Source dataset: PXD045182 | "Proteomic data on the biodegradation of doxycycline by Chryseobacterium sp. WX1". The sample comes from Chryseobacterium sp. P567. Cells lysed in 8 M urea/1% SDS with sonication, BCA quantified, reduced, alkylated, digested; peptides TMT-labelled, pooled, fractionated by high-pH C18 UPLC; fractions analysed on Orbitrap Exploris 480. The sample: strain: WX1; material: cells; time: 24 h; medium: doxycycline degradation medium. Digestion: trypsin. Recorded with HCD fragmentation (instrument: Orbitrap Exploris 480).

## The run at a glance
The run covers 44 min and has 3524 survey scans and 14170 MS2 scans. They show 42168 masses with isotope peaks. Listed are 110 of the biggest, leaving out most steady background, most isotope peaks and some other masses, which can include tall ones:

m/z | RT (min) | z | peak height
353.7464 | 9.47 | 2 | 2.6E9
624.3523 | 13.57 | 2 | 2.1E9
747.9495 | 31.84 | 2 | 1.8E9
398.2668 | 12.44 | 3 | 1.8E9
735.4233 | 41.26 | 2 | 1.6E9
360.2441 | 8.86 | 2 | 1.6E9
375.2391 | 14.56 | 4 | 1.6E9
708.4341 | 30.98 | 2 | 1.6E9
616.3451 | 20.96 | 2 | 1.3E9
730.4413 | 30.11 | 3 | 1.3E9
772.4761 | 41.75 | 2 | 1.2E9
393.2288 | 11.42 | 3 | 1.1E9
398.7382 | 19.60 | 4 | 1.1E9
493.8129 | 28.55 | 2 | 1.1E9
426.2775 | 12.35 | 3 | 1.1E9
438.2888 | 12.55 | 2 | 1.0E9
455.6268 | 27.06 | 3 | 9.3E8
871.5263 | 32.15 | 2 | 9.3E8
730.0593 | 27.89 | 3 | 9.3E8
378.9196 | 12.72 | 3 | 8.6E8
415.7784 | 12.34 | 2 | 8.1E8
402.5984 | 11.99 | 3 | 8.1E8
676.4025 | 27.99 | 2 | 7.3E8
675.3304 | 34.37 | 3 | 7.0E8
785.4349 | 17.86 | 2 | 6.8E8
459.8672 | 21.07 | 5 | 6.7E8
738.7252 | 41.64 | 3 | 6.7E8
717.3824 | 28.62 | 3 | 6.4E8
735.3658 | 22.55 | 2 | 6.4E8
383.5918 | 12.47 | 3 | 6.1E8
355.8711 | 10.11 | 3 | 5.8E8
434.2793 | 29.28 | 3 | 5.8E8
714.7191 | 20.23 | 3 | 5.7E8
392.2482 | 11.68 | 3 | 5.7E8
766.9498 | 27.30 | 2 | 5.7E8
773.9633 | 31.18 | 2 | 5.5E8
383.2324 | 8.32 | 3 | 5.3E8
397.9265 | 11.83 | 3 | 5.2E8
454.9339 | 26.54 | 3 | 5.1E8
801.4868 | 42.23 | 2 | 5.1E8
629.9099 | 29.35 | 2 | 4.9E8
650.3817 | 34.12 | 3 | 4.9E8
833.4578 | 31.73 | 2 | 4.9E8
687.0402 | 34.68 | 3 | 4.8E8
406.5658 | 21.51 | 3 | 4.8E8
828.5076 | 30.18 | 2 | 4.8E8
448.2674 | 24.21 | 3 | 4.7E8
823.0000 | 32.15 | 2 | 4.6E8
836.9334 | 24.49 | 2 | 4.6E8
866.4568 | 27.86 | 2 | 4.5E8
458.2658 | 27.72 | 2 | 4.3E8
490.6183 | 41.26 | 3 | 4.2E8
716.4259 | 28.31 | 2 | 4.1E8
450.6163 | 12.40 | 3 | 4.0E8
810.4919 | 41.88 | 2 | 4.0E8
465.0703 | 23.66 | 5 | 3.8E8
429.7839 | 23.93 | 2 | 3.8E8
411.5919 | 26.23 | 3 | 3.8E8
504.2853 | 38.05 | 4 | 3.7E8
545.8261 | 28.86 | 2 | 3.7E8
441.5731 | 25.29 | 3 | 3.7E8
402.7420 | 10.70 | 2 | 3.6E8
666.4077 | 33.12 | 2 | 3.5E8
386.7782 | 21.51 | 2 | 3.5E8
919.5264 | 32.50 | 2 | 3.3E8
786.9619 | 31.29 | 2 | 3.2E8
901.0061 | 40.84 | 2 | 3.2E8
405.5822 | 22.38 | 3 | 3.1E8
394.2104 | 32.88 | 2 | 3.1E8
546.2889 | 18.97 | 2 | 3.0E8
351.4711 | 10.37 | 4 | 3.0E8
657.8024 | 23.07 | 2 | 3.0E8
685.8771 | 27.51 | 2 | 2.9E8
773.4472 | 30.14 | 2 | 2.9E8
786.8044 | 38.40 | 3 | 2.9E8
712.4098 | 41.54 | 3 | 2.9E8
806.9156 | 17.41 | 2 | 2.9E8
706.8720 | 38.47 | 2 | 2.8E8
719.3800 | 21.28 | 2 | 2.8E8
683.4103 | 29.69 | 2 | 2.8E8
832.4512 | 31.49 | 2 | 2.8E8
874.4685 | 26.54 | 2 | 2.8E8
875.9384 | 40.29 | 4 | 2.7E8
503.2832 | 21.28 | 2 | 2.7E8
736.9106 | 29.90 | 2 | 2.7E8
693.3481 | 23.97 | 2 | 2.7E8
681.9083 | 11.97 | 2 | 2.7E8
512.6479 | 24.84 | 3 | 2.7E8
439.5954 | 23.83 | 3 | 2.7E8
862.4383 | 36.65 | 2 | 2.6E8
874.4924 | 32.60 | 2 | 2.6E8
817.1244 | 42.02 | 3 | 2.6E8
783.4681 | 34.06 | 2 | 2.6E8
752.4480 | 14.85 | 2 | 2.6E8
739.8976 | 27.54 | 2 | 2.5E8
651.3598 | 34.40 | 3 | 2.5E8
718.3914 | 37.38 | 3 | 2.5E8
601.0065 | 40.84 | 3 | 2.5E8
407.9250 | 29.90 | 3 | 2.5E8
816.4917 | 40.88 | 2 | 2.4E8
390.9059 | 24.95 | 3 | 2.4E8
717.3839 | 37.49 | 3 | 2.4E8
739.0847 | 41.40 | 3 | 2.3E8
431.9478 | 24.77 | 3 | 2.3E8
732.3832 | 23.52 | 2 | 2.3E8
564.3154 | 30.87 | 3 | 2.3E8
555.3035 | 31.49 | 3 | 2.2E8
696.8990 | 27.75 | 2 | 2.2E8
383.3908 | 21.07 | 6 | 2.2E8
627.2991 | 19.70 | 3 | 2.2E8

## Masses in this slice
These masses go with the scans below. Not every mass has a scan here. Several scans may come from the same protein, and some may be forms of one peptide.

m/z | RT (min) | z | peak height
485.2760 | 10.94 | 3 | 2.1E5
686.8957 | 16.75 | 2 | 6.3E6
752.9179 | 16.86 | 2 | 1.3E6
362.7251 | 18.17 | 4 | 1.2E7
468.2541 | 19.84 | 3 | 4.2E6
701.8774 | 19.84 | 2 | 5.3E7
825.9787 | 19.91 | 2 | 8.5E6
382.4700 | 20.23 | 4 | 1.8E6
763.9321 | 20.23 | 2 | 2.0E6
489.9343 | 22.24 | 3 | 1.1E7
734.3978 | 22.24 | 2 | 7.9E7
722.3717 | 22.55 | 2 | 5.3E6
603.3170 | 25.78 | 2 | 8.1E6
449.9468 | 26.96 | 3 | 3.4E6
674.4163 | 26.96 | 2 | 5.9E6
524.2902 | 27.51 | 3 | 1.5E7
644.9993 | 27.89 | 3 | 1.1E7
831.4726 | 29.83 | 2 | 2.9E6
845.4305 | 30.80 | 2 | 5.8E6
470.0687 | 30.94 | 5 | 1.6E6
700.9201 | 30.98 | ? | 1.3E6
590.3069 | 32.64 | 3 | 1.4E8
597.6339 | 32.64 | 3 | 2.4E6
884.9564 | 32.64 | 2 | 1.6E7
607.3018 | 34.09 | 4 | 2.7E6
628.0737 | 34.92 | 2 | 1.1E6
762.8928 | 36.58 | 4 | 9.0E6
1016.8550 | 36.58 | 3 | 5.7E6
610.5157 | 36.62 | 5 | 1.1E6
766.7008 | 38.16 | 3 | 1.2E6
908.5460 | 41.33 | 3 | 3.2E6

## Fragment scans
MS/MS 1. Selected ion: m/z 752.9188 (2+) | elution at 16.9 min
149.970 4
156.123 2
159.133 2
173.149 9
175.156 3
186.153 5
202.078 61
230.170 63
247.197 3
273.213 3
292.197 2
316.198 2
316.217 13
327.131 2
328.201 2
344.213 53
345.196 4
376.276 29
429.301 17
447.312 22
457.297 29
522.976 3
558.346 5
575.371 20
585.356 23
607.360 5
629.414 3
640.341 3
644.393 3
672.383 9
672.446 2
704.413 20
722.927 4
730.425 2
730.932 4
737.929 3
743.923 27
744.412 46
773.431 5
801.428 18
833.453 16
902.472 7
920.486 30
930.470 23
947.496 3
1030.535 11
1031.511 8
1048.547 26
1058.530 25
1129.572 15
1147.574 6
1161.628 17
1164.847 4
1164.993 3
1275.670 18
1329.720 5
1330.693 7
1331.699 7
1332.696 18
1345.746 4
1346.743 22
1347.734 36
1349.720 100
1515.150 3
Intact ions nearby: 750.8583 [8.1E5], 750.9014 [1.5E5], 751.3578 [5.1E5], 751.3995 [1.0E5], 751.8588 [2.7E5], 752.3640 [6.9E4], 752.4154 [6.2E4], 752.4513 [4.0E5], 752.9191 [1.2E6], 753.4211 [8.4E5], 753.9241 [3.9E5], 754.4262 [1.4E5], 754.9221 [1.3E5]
Annotated peaks: y1 +K(tmt) 376.276, y2 +A 447.312, y3 +Q 575.371, y4 +E 704.413, y5 +E 833.453, y6 +S 920.486, y7 +Q 1048.547, y8 +I 1161.628, b1 +(tmt)-N 344.213, b2 +I 457.297, b3 +Q 585.356, b4 +S 672.383, b5 +E 801.428, b6 +E 930.470, b7 +Q 1058.530, b8 +A 1129.572, y3-NH3 558.346, y6-H2O 902.472, y7-H2O 1030.535, y7-NH3 1031.511, a1 316.217, a2 429.301, a4 644.393, a5 773.431, prec-NH3++ 744.412, tag ion 230.170
Assignment: (tmt)-NIQSEEQAK(tmt)
Match probability: 99%

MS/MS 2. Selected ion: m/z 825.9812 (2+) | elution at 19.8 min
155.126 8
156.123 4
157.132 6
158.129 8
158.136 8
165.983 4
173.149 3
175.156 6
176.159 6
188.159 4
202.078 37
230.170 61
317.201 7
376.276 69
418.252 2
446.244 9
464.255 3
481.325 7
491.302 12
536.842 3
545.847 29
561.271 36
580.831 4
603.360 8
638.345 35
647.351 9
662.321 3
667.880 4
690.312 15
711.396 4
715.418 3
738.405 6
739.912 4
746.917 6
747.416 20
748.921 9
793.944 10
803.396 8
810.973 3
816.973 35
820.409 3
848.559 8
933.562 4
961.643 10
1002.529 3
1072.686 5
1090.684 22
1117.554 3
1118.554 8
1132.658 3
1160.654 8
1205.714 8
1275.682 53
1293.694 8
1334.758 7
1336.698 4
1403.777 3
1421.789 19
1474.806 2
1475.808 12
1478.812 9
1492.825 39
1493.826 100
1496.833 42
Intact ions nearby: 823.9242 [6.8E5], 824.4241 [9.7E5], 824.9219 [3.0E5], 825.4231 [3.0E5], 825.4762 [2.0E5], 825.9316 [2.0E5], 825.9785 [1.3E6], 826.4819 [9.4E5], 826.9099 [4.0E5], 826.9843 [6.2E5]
Annotated peaks: y1 +K(tmt) 376.276, y2 +D 491.302, y3 +K(tmt) 848.559, y4 +L 961.643, y4++ 481.325, y5 +E 1090.684, y5++ 545.847, y6 +D 1205.714, y6++ 603.360, y7 +E 1334.758, y7++ 667.880, b1 +(tmt)-S 317.201, b2 +E 446.244, b3 +D 561.271, b4 +E 690.312, b5 +L 803.396, b6 +K(tmt) 1160.654, b6++ 580.831, b7 +D 1275.682, b7++ 638.345, y5-H2O++ 536.842, a2 418.252, a4 662.321, a6 1132.658, prec-H2O++ 816.973, DELK(tmt) internal 715.418, tag ion 230.170
Assignment: (tmt)-SEDELK(tmt)DK(tmt)
Match probability: 99%

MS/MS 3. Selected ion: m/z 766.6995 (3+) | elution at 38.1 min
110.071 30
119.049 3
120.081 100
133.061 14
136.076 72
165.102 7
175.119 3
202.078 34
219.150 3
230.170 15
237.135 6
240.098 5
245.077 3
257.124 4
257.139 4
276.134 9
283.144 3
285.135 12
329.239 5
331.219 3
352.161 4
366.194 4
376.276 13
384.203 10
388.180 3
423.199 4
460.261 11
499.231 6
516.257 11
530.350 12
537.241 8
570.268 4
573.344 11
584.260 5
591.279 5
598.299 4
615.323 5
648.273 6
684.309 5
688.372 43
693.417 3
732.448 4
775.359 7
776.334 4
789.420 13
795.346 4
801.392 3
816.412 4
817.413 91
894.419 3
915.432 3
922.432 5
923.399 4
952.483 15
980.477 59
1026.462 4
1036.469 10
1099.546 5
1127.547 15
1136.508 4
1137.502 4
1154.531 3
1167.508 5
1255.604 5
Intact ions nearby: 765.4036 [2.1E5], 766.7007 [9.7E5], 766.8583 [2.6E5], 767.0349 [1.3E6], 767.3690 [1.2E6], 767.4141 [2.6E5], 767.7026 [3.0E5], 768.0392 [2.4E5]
Annotated peaks: y1 +N 133.061, y4 +HFV 516.257, y5 +V 615.323, y7 +AD 801.392, y8 +N 915.432, b1 +(tmt)-T 331.219, b2 +E 460.261, b3 +L 573.344, b4 +D 688.372, b5 +E 817.413, b6 +Y 980.477, b7 +F 1127.547, b8 +Q 1255.604, y4-NH3 499.231, y5-NH3 598.299, y9-NH3 1026.462, y10-NH3 1154.531, a5 789.420, a6 952.483, a7 1099.546, VH internal 237.135, DE internal 245.077, QQ internal 257.124, HF-CO internal 257.139, FQ internal 276.134, HF internal 285.135, DVH internal 352.161, VHF internal 384.203, ADVH internal 423.199, immonium H 110.071, immonium F 120.081, immonium Y 136.076, tag ion 230.170
Assignment: (tmt)-TELDEYFQQNADVHFVN
Match probability: 99%

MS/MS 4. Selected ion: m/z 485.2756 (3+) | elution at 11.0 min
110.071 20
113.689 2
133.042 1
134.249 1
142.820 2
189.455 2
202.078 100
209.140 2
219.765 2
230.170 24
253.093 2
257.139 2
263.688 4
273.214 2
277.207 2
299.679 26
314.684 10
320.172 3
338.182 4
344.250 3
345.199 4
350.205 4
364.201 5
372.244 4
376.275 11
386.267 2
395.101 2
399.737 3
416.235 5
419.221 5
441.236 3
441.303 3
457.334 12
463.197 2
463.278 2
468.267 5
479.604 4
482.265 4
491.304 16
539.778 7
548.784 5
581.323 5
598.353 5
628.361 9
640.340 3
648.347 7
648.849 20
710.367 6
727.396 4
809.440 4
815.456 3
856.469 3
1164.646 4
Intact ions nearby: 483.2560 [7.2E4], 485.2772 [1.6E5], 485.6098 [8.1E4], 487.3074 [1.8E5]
Annotated peaks: y1 +K(tmt) 376.275, y2 +D 491.304, y3 +H 628.361, y3++ 314.684, y5 +EV 856.469, b1 +(tmt)-R 386.267, b3 +PD 598.353, b3++ 299.679, b4 +E 727.396, b4++ 364.201, b6++ +VH 482.265, b7++ +D 539.778, b3-NH3 581.323, b4-NH3 710.367, b5-NH3 809.440, prec-NH3+++ 479.604, immonium H 110.071, tag ion 230.170
Assignment: (tmt)-RPDEVHDK(tmt)
Match probability: 99%

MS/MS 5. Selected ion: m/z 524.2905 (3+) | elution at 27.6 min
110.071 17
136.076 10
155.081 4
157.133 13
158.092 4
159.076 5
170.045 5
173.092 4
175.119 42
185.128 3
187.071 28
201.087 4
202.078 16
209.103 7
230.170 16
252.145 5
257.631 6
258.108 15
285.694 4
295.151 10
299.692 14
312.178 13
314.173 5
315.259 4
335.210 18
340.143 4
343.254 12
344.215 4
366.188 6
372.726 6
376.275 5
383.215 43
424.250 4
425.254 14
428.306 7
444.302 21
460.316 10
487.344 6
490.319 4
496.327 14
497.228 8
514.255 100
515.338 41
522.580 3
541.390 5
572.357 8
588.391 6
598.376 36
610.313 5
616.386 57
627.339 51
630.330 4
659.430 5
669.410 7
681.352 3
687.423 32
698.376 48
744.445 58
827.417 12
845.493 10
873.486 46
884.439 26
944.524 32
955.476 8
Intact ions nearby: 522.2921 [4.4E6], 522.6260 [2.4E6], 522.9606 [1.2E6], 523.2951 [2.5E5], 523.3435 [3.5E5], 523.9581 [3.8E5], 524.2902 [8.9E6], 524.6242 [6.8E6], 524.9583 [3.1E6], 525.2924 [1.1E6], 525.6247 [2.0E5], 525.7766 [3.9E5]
Annotated peaks: y1 +R 175.119, y2 +H 312.178, y3 +A 383.215, y4 +M 514.255, y4++ 257.631, y5 +I 627.339, y5++ 314.173, y6 +A 698.376, y7 +E 827.417, y8 +G 884.439, y9 +A 955.476, b1 +(tmt)-L 343.254, b2 +T 444.302, b3 +A 515.338, b4 +T 616.386, b5 +A 687.423, b6 +G 744.445, b7 +E 873.486, b8 +A 944.524, y1-NH3 158.092, y2-NH3 295.151, y3-NH3 366.188, y4-NH3 497.228, y5-NH3 610.313, y6-NH3 681.352, b4-H2O 598.376, b5-H2O 669.410, a1 315.259, a3 487.344, a4 588.391, a5 659.430, a7 845.493, TA-H2O internal 155.081, AI-CO internal 157.133, GE-CO internal 159.076, TA internal 173.092, AI internal 185.128, GE internal 187.071, EA internal 201.087, AH internal 209.103, AGE internal 258.108, MAH internal 340.143, immonium H 110.071, tag ion 230.170
Assignment: (tmt)-LTATAGEAIMAHR
Match probability: 99%

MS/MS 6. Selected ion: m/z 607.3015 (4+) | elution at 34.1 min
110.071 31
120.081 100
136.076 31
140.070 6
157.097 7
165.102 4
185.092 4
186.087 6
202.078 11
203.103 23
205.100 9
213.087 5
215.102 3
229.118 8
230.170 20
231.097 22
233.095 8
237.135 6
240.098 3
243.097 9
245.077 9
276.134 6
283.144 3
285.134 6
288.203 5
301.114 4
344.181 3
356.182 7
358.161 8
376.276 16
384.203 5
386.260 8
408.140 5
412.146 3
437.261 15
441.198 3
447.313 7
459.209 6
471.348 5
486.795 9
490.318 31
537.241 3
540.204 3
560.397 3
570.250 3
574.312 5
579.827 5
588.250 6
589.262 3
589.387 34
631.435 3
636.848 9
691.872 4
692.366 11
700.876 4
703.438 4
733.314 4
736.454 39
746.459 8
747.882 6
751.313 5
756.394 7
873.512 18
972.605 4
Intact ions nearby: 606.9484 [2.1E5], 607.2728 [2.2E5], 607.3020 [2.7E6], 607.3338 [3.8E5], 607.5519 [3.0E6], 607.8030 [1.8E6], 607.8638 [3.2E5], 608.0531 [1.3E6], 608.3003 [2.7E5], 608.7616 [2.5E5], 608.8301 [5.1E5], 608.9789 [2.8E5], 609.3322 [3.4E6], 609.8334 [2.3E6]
Annotated peaks: y1 +K(tmt) 376.276, y2 +N 490.318, y3 +V 589.387, y4 +F 736.454, y5 +H 873.512, y5++ 437.261, y6++ +V 486.795, y8++ +AD 579.827, y9++ +N 636.848, y10++ +Q 700.876, b2 +TE 231.097, b3 +L 344.181, b4 +D 459.209, b5 +E 588.250, b6 +Y 751.313, y10-H2O++ 691.872, y10-NH3++ 692.366, y11-NH3++ 756.394, b2-H2O 213.087, b4-H2O 441.198, a2 203.103, NA internal 186.087, DV internal 215.102, LD internal 229.118, VH internal 237.135, DE internal 245.077, FQ internal 276.134, HF internal 285.134, NAD internal 301.114, ELD internal 358.161, VHF internal 384.203, DEY internal 408.140, immonium H 110.071, immonium F 120.081, immonium Y 136.076, tag ion 230.170
Assignment: TELDEYFQQNADVHFVNK(tmt)
Match probability: 99%

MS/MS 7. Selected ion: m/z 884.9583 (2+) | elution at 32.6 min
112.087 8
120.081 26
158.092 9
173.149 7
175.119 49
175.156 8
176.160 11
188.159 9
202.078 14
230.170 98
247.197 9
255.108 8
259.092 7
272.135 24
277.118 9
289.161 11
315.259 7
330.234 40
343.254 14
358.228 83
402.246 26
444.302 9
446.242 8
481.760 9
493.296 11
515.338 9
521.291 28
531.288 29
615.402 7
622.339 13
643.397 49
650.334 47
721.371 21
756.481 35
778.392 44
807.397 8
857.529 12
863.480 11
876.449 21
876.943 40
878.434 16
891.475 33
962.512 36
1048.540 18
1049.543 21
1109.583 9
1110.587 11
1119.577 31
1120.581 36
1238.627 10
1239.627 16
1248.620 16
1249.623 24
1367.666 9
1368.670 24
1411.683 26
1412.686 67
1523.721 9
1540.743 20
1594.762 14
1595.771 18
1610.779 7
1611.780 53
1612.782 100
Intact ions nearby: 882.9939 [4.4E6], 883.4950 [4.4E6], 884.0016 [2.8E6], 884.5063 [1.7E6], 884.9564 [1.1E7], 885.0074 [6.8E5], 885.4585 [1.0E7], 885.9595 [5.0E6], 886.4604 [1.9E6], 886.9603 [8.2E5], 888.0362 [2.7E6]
Annotated peaks: y1 +R 175.119, y2 +N 289.161, y3 +I 402.246, y4 +E 531.288, y6 +FE 807.397, y7 +A 878.434, y9 +GI 1048.540, y10 +A 1119.577, y11 +E 1248.620, y12 +Y 1411.683, b1 +(tmt)-Q 358.228, b2 +Y 521.291, b3 +E 650.334, b4 +A 721.371, b5 +G 778.392, b6 +I 891.475, b7 +A 962.512, b8 +F 1109.583, b9 +E 1238.627, b10 +E 1367.666, y1-NH3 158.092, y2-NH3 272.135, a1 330.234, a2 493.296, a3 622.339, a6 863.480, prec-NH3++ 876.449, EE internal 259.092, FE internal 277.118, immonium R-NH3 112.087, immonium F 120.081, tag ion 230.170, prec-NH3++ 13C 876.943, y9 13C 1049.543, b8 13C 1110.587, y10 13C 1120.581
Assignment: (tmt)-QYEAGIAFEEINR
Match probability: 99%

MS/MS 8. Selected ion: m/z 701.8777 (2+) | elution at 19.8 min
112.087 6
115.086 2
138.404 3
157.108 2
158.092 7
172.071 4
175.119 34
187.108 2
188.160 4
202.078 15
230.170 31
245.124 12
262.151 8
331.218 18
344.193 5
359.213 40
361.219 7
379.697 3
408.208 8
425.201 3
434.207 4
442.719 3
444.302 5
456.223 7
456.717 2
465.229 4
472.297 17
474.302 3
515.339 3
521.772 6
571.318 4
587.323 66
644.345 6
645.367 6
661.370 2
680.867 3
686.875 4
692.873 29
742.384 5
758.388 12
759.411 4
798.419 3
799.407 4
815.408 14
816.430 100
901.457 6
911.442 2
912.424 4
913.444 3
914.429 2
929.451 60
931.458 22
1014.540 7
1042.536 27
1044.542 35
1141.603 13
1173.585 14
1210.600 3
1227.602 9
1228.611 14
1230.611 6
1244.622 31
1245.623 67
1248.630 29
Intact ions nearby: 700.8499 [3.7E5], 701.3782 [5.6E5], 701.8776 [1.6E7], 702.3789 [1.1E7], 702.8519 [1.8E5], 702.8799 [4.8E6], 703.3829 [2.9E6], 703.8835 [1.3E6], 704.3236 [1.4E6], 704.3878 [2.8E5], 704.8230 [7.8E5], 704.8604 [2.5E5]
Annotated peaks: y1 +R 175.119, y2 +S 262.151, y3 +V 361.219, y4 +I 474.302, y6 +GN 645.367, y7 +N 759.411, y8 +G 816.430, y9 +D 931.458, y10 +L 1044.542, b1 +(tmt)-E 359.213, b2 +L 472.297, b3 +D 587.323, b4 +G 644.345, b5 +N 758.388, b6 +G 815.408, b7 +N 929.451, b8 +I 1042.536, b9 +V 1141.603, y1-H2O 157.108, y1-NH3 158.092, y2-NH3 245.124, y3-NH3 344.193, y5-NH3 571.318, y7-NH3 742.384, y8-H2O 798.419, y8-NH3 799.407, y9-H2O 913.444, y9-NH3 914.429, b7-H2O 911.442, b7-NH3 912.424, a1 331.218, a2 444.302, a7 901.457, a8 1014.540, prec-H2O++ 692.873, GN internal 172.071, VS internal 187.108, immonium R-NH3 112.087, tag ion 230.170
Assignment: (tmt)-ELDGNGNIVSR
Match probability: 99%

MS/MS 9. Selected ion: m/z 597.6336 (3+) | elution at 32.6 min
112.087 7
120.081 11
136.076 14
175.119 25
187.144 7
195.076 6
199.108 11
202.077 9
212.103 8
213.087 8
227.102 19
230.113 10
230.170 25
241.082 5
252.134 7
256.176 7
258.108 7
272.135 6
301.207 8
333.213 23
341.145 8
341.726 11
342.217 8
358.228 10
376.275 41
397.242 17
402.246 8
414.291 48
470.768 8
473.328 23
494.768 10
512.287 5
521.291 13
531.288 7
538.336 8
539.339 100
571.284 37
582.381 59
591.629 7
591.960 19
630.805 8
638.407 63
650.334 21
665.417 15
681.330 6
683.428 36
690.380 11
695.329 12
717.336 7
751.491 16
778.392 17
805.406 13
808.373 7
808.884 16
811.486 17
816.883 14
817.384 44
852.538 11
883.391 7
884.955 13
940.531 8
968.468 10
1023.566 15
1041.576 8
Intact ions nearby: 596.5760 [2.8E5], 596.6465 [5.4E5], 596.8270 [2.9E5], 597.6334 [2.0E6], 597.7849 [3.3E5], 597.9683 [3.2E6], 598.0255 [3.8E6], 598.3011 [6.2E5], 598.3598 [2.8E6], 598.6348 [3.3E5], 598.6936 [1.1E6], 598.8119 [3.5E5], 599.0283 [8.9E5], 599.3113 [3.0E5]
Compared with scan 7, the neutral mass is about 21.98 Da heavier. The peaks in common include scan 7's b1, b2, b3, b5, y1, y3 and y4.
Annotated peaks: y1 +R 175.119, y3 +IN 402.246, y4 +E 531.288, y10++ 571.284, y12++ +YE 717.336, b1 +(tmt)-Q 358.228, b2 +Y 521.291, b3 +E 650.334, b5 +AG 778.392, y2-NH3 272.135, y7-NH3 883.391, prec-H2O+++ 591.629, prec-NH3+++ 591.960, immonium R-NH3 112.087, immonium F 120.081, immonium Y 136.076, tag ion 230.170
Assignment: (tmt)-QYEAGIAFEEINR with a sodium ion in place of a proton (+21.982 Da) (unlocalised)
Match probability: 90%

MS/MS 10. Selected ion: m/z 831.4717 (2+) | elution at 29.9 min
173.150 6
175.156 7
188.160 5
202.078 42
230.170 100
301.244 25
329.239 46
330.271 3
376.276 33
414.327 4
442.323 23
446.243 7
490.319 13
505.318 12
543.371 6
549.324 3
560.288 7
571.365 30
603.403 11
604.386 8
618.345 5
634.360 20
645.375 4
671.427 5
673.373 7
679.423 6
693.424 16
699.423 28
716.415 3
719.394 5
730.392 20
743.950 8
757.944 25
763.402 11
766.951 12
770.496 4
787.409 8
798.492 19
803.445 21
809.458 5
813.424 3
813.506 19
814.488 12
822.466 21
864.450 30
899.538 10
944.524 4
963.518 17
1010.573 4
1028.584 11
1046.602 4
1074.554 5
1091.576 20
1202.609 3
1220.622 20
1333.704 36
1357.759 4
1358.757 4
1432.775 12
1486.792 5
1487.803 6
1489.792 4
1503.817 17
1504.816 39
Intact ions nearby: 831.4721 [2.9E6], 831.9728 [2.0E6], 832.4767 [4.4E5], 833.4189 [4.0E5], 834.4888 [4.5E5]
Annotated peaks: y3 +K(tmt)EE 634.360, y4 +E 763.402, y5 +T 864.450, y6 +V 963.518, y7 +Q 1091.576, y8 +E 1220.622, y9 +L 1333.704, b1 +(tmt)-V 329.239, b2 +L 442.323, b3 +E 571.365, b4 +Q 699.423, b5 +V 798.492, b6 +T 899.538, b7 +E 1028.584, b8++ +K(tmt) 693.424, b9++ +E 757.944, y7-NH3 1074.554, y8-H2O 1202.609, b7-H2O 1010.573, a1 301.244, a2 414.327, a3 543.371, a4 671.427, a5 770.496, prec-H2O++ 822.466, tag ion 230.170
Assignment: (tmt)-VLEQVTEK(tmt)EE
Match probability: 99%

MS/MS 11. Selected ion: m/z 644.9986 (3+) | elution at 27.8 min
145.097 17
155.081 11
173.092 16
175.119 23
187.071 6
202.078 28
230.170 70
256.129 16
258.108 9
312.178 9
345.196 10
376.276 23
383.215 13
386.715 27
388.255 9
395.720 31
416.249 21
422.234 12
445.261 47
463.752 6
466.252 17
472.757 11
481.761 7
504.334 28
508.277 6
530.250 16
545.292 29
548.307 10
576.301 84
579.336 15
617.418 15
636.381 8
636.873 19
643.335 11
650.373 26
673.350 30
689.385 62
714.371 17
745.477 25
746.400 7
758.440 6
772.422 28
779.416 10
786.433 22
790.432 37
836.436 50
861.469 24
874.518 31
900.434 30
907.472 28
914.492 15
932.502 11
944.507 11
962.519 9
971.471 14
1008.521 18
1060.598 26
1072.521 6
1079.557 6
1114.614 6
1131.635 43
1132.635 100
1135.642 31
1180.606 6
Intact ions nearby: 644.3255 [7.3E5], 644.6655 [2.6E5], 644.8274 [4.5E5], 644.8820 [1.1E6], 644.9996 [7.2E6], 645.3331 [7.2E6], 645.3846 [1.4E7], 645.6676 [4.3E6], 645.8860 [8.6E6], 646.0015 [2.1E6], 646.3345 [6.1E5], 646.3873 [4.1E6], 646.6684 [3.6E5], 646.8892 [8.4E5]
Compared with scan 5, the neutral mass is about 362.12 Da heavier. Shared peaks include that scan's y1, y2 and y3.
Annotated peaks: y1 +R 175.119, y2 +H 312.178, y3 +A 383.215, y4 +M(ox) 530.250, y5 +I 643.335, y6 +A 714.371, y8 +GE 900.434, y9 +A 971.471, y10 +T 1072.521, b2 +(tmt)-SQ 445.261, b3 +M 576.301, b4 +L 689.385, b5 +T 790.432, b6 +A 861.469, b7 +T 962.519, y4-CH4SO 466.252, y5-CH4SO 579.336, y6-CH4SO 650.373, y7-CH4SO 779.416, y8-CH4SO 836.436, y9-CH4SO 907.472, y10-CH4SO 1008.521, y11-CH4SO 1079.557, y12-CH4SO 1180.606, b5-H2O 772.422, b7-H2O 944.507, a3 548.307, AGE internal 258.108, tag ion 230.170
Assignment: (tmt)-SQMLTATAGEAIM(ox)AHR
Match probability: 99%

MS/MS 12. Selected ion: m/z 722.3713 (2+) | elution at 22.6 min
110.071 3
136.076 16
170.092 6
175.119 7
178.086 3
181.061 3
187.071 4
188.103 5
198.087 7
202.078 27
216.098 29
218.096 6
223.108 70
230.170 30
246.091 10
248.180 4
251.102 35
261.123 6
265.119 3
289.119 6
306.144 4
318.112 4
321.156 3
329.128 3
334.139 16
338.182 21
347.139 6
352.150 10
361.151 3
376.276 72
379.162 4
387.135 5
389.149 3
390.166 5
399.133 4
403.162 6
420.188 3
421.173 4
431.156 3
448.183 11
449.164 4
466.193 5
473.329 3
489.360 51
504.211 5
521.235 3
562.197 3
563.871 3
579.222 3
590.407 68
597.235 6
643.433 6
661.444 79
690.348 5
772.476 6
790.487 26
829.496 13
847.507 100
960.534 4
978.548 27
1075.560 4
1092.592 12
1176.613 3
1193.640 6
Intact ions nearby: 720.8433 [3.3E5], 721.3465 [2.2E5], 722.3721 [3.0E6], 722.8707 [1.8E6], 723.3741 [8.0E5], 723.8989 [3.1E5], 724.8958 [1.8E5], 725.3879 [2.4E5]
Annotated peaks: y1 +K(tmt) 376.276, y2 +L 489.360, y3 +T 590.407, y4 +A 661.444, y5 +E 790.487, y6 +G 847.507, y7 +M 978.548, y8 +N 1092.592, y9 +T 1193.640, b2 +SY 251.102, b3 +T 352.150, b4 +N 466.193, b5 +M 597.235, y4-H2O 643.433, y5-H2O 772.476, y6-H2O 829.496, y7-H2O 960.534, y8-NH3 1075.560, y9-NH3 1176.613, b3-H2O 334.139, b4-H2O 448.183, b4-NH3 449.164, b5-H2O 579.222, a2 223.108, GE internal 187.071, TN-CO internal 188.103, TN-H2O internal 198.087, TN internal 216.098, NM-CO internal 218.096, NM internal 246.091, YT internal 265.119, MGE internal 318.112, TNM-H2O internal 329.128, TNM internal 347.139, YTN-H2O internal 361.151, YTN internal 379.162, MGEA internal 389.149, immonium Y 136.076, tag ion 230.170
Assignment: SYTNMGEATLK(tmt)
Match probability: 99%

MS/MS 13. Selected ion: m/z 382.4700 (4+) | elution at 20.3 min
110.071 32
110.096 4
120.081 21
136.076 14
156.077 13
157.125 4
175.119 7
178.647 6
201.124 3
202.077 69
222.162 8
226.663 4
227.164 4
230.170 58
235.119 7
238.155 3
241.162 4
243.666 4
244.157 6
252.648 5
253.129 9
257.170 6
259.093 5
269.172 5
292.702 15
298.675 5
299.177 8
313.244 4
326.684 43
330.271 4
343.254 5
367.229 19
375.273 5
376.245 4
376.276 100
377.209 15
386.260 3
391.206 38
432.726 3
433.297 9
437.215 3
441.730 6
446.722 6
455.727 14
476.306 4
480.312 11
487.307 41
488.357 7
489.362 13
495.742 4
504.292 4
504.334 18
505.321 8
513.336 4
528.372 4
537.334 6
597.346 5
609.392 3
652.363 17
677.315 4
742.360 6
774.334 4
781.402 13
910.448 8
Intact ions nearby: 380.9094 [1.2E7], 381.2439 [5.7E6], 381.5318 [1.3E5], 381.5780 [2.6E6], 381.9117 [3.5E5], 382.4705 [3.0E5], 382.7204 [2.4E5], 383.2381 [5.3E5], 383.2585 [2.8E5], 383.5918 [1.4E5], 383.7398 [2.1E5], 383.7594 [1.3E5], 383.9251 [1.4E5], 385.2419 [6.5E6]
Annotated peaks: y1 +K(tmt) 376.276, y2 +Q 504.334, b1 +(tmt)-H 367.229, b2 +L 480.312, b3 +G 537.334, b3++ 269.172, b4 +D 652.363, b4++ 326.684, b5 +E 781.402, b5++ 391.206, b6 +E 910.448, b6++ 455.727, y2-NH3 487.307, y2-NH3++ 244.157, b6-H2O++ 446.722, EE internal 259.093, immonium H 110.071, tag ion 230.170
Assignment: (tmt)-HLGDEEIQK(tmt)
Match probability: 99%

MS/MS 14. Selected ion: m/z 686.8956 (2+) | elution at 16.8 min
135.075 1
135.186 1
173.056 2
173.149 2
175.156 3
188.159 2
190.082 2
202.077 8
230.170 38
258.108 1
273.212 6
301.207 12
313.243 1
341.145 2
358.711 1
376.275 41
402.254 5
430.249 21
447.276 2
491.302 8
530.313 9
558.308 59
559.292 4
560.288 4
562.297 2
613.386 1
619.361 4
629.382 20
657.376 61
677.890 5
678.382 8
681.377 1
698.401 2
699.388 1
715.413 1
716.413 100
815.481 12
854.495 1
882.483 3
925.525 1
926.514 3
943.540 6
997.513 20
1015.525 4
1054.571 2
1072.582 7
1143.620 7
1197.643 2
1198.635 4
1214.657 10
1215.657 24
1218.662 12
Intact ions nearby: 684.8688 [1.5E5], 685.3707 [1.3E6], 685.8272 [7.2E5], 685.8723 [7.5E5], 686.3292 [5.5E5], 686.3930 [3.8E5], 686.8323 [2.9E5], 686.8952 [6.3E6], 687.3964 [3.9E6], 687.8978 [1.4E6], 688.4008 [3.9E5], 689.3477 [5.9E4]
Annotated peaks: y1 +K(tmt) 376.275, y2 +D 491.302, y3 +Q 619.361, y4 +P 716.413, y4++ 358.711, y5 +V 815.481, y6 +Q 943.540, y7 +E 1072.582, b1 +(tmt)-A 301.207, b2 +E 430.249, b3 +Q 558.308, b4 +V 657.376, b6 +PQ 882.483, b7 +D 997.513, y4-H2O 698.401, y4-NH3 699.388, y6-H2O 925.525, y6-NH3 926.514, y7-H2O 1054.571, a1 273.212, a2 402.254, a3 530.313, a4 629.382, a6 854.495, prec-H2O++ 677.890, prec-NH3++ 678.382, EQ internal 258.108, PQD internal 341.145, tag ion 230.170
Assignment: (tmt)-AEQVPQDK(tmt)
Match probability: 99%

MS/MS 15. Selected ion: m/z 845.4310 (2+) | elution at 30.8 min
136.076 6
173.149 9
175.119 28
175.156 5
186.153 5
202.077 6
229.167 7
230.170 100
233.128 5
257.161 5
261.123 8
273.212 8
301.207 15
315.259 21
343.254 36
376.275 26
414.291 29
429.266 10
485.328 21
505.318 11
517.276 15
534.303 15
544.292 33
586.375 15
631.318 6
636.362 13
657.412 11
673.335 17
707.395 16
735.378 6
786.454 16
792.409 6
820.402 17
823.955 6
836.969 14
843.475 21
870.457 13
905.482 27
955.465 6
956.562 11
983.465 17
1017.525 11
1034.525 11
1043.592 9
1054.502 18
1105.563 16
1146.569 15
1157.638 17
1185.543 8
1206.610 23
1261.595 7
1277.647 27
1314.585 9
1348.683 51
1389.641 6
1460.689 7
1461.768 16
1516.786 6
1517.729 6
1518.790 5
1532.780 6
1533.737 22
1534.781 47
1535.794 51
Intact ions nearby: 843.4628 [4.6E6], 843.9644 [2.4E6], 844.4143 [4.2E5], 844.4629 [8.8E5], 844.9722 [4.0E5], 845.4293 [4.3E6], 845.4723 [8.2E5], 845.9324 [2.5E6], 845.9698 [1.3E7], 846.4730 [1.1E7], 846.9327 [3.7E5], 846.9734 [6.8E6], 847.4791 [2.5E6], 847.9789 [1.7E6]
Annotated peaks: y1 +K(tmt) 376.275, y2 +E 505.318, y3 +M 636.362, y4 +A 707.395, y5 +Y 870.457, y6 +F 1017.525, y7 +E 1146.569, y8 +D 1261.595, b1 +(tmt)-A 301.207, b2 +Q 429.266, b3 +D 544.292, b4 +E 673.335, b5 +F 820.402, b6 +Y 983.465, b7 +A 1054.502, b8 +M 1185.543, b9 +E 1314.585, a1 273.212, a5 792.409, a6 955.465, immonium Y 136.076, tag ion 230.170
Assignment: (tmt)-AQDEFYAMEK(tmt)
Match probability: 99%

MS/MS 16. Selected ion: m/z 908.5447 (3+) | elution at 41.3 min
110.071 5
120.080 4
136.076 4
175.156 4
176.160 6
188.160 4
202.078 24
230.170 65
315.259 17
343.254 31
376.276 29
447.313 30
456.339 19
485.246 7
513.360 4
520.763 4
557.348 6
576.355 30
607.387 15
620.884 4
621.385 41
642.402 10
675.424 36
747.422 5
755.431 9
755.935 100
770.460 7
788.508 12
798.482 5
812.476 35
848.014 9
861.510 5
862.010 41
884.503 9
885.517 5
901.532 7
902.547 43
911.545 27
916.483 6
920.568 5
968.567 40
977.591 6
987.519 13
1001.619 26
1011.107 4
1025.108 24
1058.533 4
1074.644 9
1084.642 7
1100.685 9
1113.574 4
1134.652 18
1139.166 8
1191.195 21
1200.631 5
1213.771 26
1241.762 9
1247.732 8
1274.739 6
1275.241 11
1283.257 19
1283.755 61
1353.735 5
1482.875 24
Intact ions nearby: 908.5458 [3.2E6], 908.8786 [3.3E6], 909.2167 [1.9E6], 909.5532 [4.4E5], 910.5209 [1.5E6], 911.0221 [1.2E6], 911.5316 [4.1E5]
Annotated peaks: y1 +K(tmt) 376.276, y2 +A 447.313, y3 +E 576.355, y4 +V 675.424, y5 +I 788.508, y6 +N 902.547, y7 +V 1001.619, y8 +V 1100.685, y9 +L 1213.771, y9++ 607.387, y12 +PGD 1482.875, y13++ +K(tmt) 920.568, y14++ +N 977.591, y17++ +GEQ 1134.652, y18++ +I 1191.195, b1 +(tmt)-I 343.254, b2 +I 456.339, b3 +G 513.360, b4 +E 642.402, b5 +Q 770.460, b6 +N 884.503, b7 +K(tmt) 1241.762, b7++ 621.385, b10++ +PGD 755.935, b11++ +L 812.476, b12++ +V 862.010, b13++ +V 911.545, b14++ +N 968.567, b15++ +I 1025.108, b16++ +V 1074.644, b17++ +E 1139.166, y6-NH3 885.517, b10-NH3++ 747.422, a1 315.259, tag ion 230.170
Assignment: (tmt)-IIGEQNK(tmt)PGDLVVNIVEAK(tmt)
Match probability: 99%

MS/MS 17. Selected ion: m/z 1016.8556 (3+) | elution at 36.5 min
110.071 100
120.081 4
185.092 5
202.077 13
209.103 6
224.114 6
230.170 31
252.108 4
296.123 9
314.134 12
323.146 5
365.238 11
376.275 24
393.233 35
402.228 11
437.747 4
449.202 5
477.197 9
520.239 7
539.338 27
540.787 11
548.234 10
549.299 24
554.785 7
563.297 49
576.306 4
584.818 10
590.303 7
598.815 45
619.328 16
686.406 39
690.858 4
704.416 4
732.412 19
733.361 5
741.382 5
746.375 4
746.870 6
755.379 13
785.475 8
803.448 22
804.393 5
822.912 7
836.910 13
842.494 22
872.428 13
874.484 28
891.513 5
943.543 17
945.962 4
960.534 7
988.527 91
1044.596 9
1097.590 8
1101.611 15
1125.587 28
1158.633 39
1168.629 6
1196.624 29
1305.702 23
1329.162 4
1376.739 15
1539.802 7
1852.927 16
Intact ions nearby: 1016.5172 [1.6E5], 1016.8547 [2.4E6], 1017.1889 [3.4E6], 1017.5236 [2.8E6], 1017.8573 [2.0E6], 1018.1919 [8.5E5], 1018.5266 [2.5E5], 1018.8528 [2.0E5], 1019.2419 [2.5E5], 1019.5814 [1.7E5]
Annotated peaks: y1 +K(tmt) 376.275, y2 +Y 539.338, y3 +F 686.406, y4 +V 785.475, y5 +G 842.494, y6 +T 943.543, y7 +T 1044.596, y8 +G 1101.611, y9 +G 1158.633, y10 +F 1305.702, y11 +A 1376.739, y12 +Y 1539.802, y15 +PSE 1852.927, b1 +(tmt)-Y 393.233, b3 +PE 619.328, b4 +I 732.412, b5 +A 803.448, b6 +A 874.484, b7 +N 988.527, b8 +H 1125.587, b8++ 563.297, b9 +A 1196.624, b9++ 598.815, b11++ +PS 690.858, b12++ +E 755.379, b13++ +Y 836.910, b14++ +A 872.428, b15++ +F 945.962, b8-NH3++ 554.785, b9-NH3++ 590.303, b12-H2O++ 746.375, b12-NH3++ 746.870, a1 365.238, a4 704.416, a7 960.534, a8 1097.590, a9 1168.629, PS internal 185.092, HA internal 209.103, NH-CO internal 224.114, NH internal 252.108, PSE-H2O internal 296.123, PSE internal 314.134, ANH internal 323.146, PSEY internal 477.197, PSEYA internal 548.234, immonium H 110.071, immonium F 120.081, tag ion 230.170
Assignment: (tmt)-YPEIAANHAPSEYAFGGTTGVFYK(tmt)
Match probability: 99%

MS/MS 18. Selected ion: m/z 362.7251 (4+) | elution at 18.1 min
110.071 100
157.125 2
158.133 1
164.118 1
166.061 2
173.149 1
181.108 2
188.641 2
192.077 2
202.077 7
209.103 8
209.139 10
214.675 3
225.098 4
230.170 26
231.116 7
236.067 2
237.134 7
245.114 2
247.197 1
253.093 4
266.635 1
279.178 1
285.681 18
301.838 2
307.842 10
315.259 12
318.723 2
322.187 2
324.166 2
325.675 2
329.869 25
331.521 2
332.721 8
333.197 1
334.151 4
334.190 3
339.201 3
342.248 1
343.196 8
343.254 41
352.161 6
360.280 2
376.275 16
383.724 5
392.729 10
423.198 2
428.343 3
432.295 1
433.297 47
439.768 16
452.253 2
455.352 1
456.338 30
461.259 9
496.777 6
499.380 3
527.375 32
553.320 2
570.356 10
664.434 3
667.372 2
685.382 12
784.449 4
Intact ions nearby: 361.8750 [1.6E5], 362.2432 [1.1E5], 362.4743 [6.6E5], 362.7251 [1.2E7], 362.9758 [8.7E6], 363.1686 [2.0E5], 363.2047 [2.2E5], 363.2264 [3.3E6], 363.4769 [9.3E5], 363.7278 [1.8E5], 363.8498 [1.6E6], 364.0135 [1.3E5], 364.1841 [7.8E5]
Annotated peaks: y1 +K(tmt) 376.275, y1++ 188.641, y2 +G 433.297, y3 +H 570.356, y3++ 285.681, y4 +D 685.382, y4++ 343.196, y5 +V 784.449, y5++ 392.729, y6++ +H 461.259, y6+++ 307.842, y7++ +A 496.777, y7+++ 331.521, y8++ +I 553.320, b1 +(tmt)-I 343.254, b2 +I 456.338, b3 +A 527.375, b4 +H 664.434, b4++ 332.721, b6++ +VD 439.768, b7+++ +H 339.201, y4-H2O 667.372, y4-H2O++ 334.190, y5-H2O++ 383.724, y6-H2O++ 452.253, a1 315.259, a2 428.343, a3 499.380, AH-CO internal 181.108, AH internal 209.103, HV-CO internal 209.139, DH-CO internal 225.098, HV internal 237.134, DH internal 253.093, IAH internal 322.187, HVD internal 352.161, AHVD internal 423.198, immonium H 110.071, tag ion 230.170
Assignment: (tmt)-IIAHVDHGK(tmt)
Match probability: 99%

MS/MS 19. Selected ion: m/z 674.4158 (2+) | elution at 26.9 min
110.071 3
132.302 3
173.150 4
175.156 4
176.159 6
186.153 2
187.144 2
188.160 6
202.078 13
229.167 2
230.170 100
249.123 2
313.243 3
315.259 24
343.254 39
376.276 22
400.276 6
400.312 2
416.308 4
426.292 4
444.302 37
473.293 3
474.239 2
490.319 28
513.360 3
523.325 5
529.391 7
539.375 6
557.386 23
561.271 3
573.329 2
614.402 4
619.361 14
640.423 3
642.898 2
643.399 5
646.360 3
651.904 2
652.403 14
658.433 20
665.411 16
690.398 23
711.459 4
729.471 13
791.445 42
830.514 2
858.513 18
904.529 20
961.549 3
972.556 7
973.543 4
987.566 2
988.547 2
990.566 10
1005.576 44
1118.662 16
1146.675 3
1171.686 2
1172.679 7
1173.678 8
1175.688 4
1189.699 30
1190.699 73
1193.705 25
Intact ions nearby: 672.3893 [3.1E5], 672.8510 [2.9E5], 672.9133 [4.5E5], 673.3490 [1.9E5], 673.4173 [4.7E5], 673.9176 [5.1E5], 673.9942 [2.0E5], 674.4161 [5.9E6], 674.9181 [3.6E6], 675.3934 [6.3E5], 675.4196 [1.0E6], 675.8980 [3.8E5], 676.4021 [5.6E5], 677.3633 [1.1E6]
Annotated peaks: y1 +K(tmt) 376.276, y2 +N 490.319, y3 +E 619.361, y4 +A 690.398, y5 +T 791.445, y6 +I 904.529, y7 +T 1005.576, b1 +(tmt)-L 343.254, b2 +T 444.302, b3 +I 557.386, b4 +T 658.433, b5 +A 729.471, b6 +E 858.513, b7 +N 972.556, y2-NH3 473.293, y7-H2O 987.566, y7-NH3 988.547, b2-H2O 426.292, b3-H2O 539.375, b4-H2O 640.423, b5-H2O 711.459, a1 315.259, a2 416.308, a3 529.391, a6 830.514, prec-H2O++ 665.411, tag ion 230.170
Assignment: (tmt)-LTITAENK(tmt)
Match probability: 99%

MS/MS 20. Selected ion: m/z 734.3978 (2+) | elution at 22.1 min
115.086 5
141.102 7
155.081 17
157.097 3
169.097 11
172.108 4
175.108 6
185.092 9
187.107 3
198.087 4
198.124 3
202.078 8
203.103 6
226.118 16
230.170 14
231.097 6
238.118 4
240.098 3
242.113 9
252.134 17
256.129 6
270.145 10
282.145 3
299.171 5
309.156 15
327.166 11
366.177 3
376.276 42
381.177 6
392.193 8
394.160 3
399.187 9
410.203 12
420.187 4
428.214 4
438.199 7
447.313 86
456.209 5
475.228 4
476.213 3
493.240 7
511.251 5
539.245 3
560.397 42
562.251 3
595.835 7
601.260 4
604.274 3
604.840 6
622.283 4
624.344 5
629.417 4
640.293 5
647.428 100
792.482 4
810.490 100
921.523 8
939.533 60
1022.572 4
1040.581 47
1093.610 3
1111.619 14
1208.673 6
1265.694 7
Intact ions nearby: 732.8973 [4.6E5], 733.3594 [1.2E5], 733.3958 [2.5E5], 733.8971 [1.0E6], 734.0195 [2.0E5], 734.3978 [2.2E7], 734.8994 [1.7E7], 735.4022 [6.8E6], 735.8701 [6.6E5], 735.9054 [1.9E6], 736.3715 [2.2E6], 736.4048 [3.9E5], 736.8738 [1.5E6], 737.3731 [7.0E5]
Annotated peaks: y1 +K(tmt) 376.276, y2 +A 447.313, y3 +I 560.397, y4 +S 647.428, y5 +Y 810.490, y6 +E 939.533, y7 +T 1040.581, y8 +A 1111.619, y9 +P 1208.673, y9++ 604.840, y10 +G 1265.694, b2 +TT 203.103, b5 +GPA 428.214, y4-H2O 629.417, y5-H2O 792.482, y6-H2O 921.523, y7-H2O 1022.572, y8-H2O 1093.610, y9-H2O++ 595.835, y10-H2O++ 624.344, b2-H2O 185.092, b3-H2O 242.113, b5-H2O 410.203, b6-H2O 511.251, b7-H2O 640.293, a2 175.108, PA-CO internal 141.102, GP internal 155.081, PA internal 169.097, GPA internal 226.118, TE internal 231.097, TGP-H2O internal 238.118, PAT-H2O internal 252.134, TGP internal 256.129, PAT internal 270.145, TGPA internal 327.166, TEY internal 394.160, PATE internal 399.187, PATEY internal 562.251, tag ion 230.170
Assignment: TTGPATEYSIAK(tmt)
Match probability: 99%

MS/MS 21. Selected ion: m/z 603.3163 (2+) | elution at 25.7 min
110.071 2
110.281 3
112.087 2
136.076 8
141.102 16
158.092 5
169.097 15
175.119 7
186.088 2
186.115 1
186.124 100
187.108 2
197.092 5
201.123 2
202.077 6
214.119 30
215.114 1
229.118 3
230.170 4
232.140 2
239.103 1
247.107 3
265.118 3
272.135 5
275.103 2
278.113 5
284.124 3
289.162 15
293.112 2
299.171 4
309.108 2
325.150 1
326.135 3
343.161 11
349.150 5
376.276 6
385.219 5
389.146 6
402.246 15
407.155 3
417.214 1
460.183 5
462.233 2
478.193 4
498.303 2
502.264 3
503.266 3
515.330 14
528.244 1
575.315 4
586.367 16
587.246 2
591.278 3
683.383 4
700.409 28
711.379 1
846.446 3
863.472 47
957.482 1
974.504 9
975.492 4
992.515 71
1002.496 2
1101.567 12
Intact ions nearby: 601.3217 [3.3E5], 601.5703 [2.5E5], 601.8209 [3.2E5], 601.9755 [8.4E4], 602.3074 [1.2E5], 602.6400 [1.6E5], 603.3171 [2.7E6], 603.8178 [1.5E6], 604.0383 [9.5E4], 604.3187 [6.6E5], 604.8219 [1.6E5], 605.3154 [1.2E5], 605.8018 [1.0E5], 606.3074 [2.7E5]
Annotated peaks: y1 +R 175.119, y2 +G 232.140, y3 +G 289.162, y4 +L 402.246, y5 +L 515.330, y6 +A 586.367, y7 +N 700.409, y8 +Y 863.472, y9 +E 992.515, b2 +NV 214.119, b3 +E 343.161, y1-NH3 158.092, y2-NH3 215.114, y3-NH3 272.135, y4-NH3 385.219, y5-NH3 498.303, y7-NH3 683.383, y8-NH3 846.446, y9-NH3 975.492, b2-NH3 197.092, b3-H2O 325.150, b3-NH3 326.135, a2 186.124, NA internal 186.088, VE-CO internal 201.123, VE internal 229.118, EY-CO internal 265.118, EY-H2O internal 275.103, YN internal 278.113, EY internal 293.112, NAL internal 299.171, YNA internal 349.150, EYN-H2O internal 389.146, EYN internal 407.155, YNAL internal 462.233, EYNA internal 478.193, immonium R-NH3 112.087, immonium Y 136.076
Assignment: NVEYNALLGGR
Match probability: 99%

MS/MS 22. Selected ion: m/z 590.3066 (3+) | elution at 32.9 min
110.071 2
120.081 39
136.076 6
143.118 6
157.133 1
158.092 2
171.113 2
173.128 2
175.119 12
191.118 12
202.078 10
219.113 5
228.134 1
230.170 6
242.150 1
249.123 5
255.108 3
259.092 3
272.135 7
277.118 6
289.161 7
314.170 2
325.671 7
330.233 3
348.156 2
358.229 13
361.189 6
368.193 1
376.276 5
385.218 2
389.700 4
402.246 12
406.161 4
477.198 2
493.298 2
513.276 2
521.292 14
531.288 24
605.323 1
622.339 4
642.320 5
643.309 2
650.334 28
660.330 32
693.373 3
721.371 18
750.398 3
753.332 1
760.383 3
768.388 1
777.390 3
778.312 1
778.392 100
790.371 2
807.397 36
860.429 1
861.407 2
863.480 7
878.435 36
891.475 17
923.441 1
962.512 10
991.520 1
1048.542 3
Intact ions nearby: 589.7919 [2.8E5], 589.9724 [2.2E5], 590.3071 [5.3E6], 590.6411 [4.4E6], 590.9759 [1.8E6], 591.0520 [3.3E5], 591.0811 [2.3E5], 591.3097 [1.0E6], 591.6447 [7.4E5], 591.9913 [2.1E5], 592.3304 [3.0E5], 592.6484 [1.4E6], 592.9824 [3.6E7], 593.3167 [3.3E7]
The same neutral mass as scan 7, in a different charge state and at about the same time. The peaks in common include that scan's b7, y1, y2, y3, y4, y6, y7 and y9.
Annotated peaks: y1 +R 175.119, y2 +N 289.161, y3 +I 402.246, y4 +E 531.288, y5 +E 660.330, y6 +F 807.397, y7 +A 878.435, y8 +I 991.520, y9 +G 1048.542, b1 +(tmt)-Q 358.229, b2 +Y 521.292, b3 +E 650.334, b4 +A 721.371, b5 +G 778.392, b6 +I 891.475, b7 +A 962.512, y1-NH3 158.092, y2-NH3 272.135, y3-NH3 385.218, y4-H2O 513.276, y5-H2O 642.320, y5-NH3 643.309, y6-NH3 790.371, y7-H2O 860.429, y7-NH3 861.407, b5-H2O 760.383, a1 330.233, a2 493.298, a3 622.339, a4 693.373, a5 750.398, a6 863.480, GI-CO internal 143.118, GI internal 171.113, AF-CO internal 191.118, AF internal 219.113, IN internal 228.134, AGI internal 242.150, FE-CO internal 249.123, EE internal 259.092, FE internal 277.118, AFE internal 348.156, FEE internal 406.161, AFEE internal 477.198, immonium F 120.081, immonium Y 136.076, tag ion 230.170
Assignment: (tmt)-QYEAGIAFEEINR
Match probability: 99%

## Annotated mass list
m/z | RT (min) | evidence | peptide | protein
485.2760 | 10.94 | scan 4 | (tmt)-RPDEVHDK(tmt) | typA
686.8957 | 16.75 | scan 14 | (tmt)-AEQVPQDK(tmt) | Trigger factor (A0A411DK03)
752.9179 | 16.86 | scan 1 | (tmt)-NIQSEEQAK(tmt) | Trigger factor (A0A411DK03)
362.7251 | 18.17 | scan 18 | (tmt)-IIAHVDHGK(tmt) | typA
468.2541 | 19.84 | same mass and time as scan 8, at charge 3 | (tmt)-ELDGNGNIVSR | Carboxypeptidase regulatory-like domain-containing protein (A0A411DRC8)
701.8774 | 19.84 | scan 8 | (tmt)-ELDGNGNIVSR | Carboxypeptidase regulatory-like domain-containing protein (A0A411DRC8)
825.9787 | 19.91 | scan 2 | (tmt)-SEDELK(tmt)DK(tmt) | a variant or close relative of Trigger factor (A0A411DK03)
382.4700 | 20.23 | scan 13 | (tmt)-HLGDEEIQK(tmt) | Trigger factor (A0A411DK03)
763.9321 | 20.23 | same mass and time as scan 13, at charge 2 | (tmt)-HLGDEEIQK(tmt) | Trigger factor (A0A411DK03)
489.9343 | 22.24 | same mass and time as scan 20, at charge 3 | TTGPATEYSIAK(tmt) | typA
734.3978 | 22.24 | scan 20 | TTGPATEYSIAK(tmt) | typA
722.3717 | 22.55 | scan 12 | SYTNMGEATLK(tmt) | Carboxypeptidase regulatory-like domain-containing protein (A0A411DRC8)
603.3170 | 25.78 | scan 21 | NVEYNALLGGR | Carboxypeptidase regulatory-like domain-containing protein (A0A411DRC8)
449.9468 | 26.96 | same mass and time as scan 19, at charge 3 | (tmt)-LTITAENK(tmt) | Trigger factor (A0A411DK03)
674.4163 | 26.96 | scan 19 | (tmt)-LTITAENK(tmt) | Trigger factor (A0A411DK03)
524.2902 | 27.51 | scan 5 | (tmt)-LTATAGEAIMAHR | typA
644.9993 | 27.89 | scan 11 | (tmt)-SQMLTATAGEAIM(ox)AHR | typA
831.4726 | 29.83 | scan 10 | (tmt)-VLEQVTEK(tmt)EE | Trigger factor (A0A411DK03)
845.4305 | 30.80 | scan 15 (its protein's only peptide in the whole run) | (tmt)-AQDEFYAMEK(tmt) | Amino acid adenylation domain-containing protein (A0A411DRQ5) (rests on one peptide)
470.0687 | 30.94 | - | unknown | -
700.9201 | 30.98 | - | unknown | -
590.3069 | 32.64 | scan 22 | (tmt)-QYEAGIAFEEINR | Trigger factor (A0A411DK03)
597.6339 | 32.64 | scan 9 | (tmt)-QYEAGIAFEEINR and a sodium ion in place of a proton (+21.982 Da), position not fixed by the fragments | Trigger factor (A0A411DK03)
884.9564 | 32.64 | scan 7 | (tmt)-QYEAGIAFEEINR | Trigger factor (A0A411DK03)
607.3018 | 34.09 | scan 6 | TELDEYFQQNADVHFVNK(tmt) | Trigger factor (A0A411DK03)
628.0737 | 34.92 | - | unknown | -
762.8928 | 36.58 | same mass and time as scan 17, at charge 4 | (tmt)-YPEIAANHAPSEYAFGGTTGVFYK(tmt) | Carboxypeptidase regulatory-like domain-containing protein (A0A411DRC8)
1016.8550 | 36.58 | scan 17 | (tmt)-YPEIAANHAPSEYAFGGTTGVFYK(tmt) | Carboxypeptidase regulatory-like domain-containing protein (A0A411DRC8)
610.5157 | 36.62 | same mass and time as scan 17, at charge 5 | (tmt)-YPEIAANHAPSEYAFGGTTGVFYK(tmt) | Carboxypeptidase regulatory-like domain-containing protein (A0A411DRC8)
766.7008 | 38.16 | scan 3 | (tmt)-TELDEYFQQNADVHFVN | Trigger factor (A0A411DK03)
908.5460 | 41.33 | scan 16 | (tmt)-IIGEQNK(tmt)PGDLVVNIVEAK(tmt) | typA

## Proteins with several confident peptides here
- Scans 1, 2, 3, 6, 7, 9, 10, 13, 14, 19 and 22: 9 peptides of Trigger factor (EU348_05580, A0A411DK03, Chryseobacterium indologenes) or of its close relatives.
- Scans 4, 5, 11, 16, 18 and 20: 6 peptides of Large ribosomal subunit assembly factor BipA (typA, A0A411DHI4, Chryseobacterium indologenes). These scans cover residues 9-17, 135-142, 449-464, 487-498 and 518-536 of its 601 residues.
- Scans 8, 12, 17 and 21: 4 peptides of Carboxypeptidase regulatory-like domain-containing protein (EU348_17620, A0A411DRC8, Chryseobacterium indologenes). These scans cover residues 196-219, 443-453 and 777-798 of its 958 residues.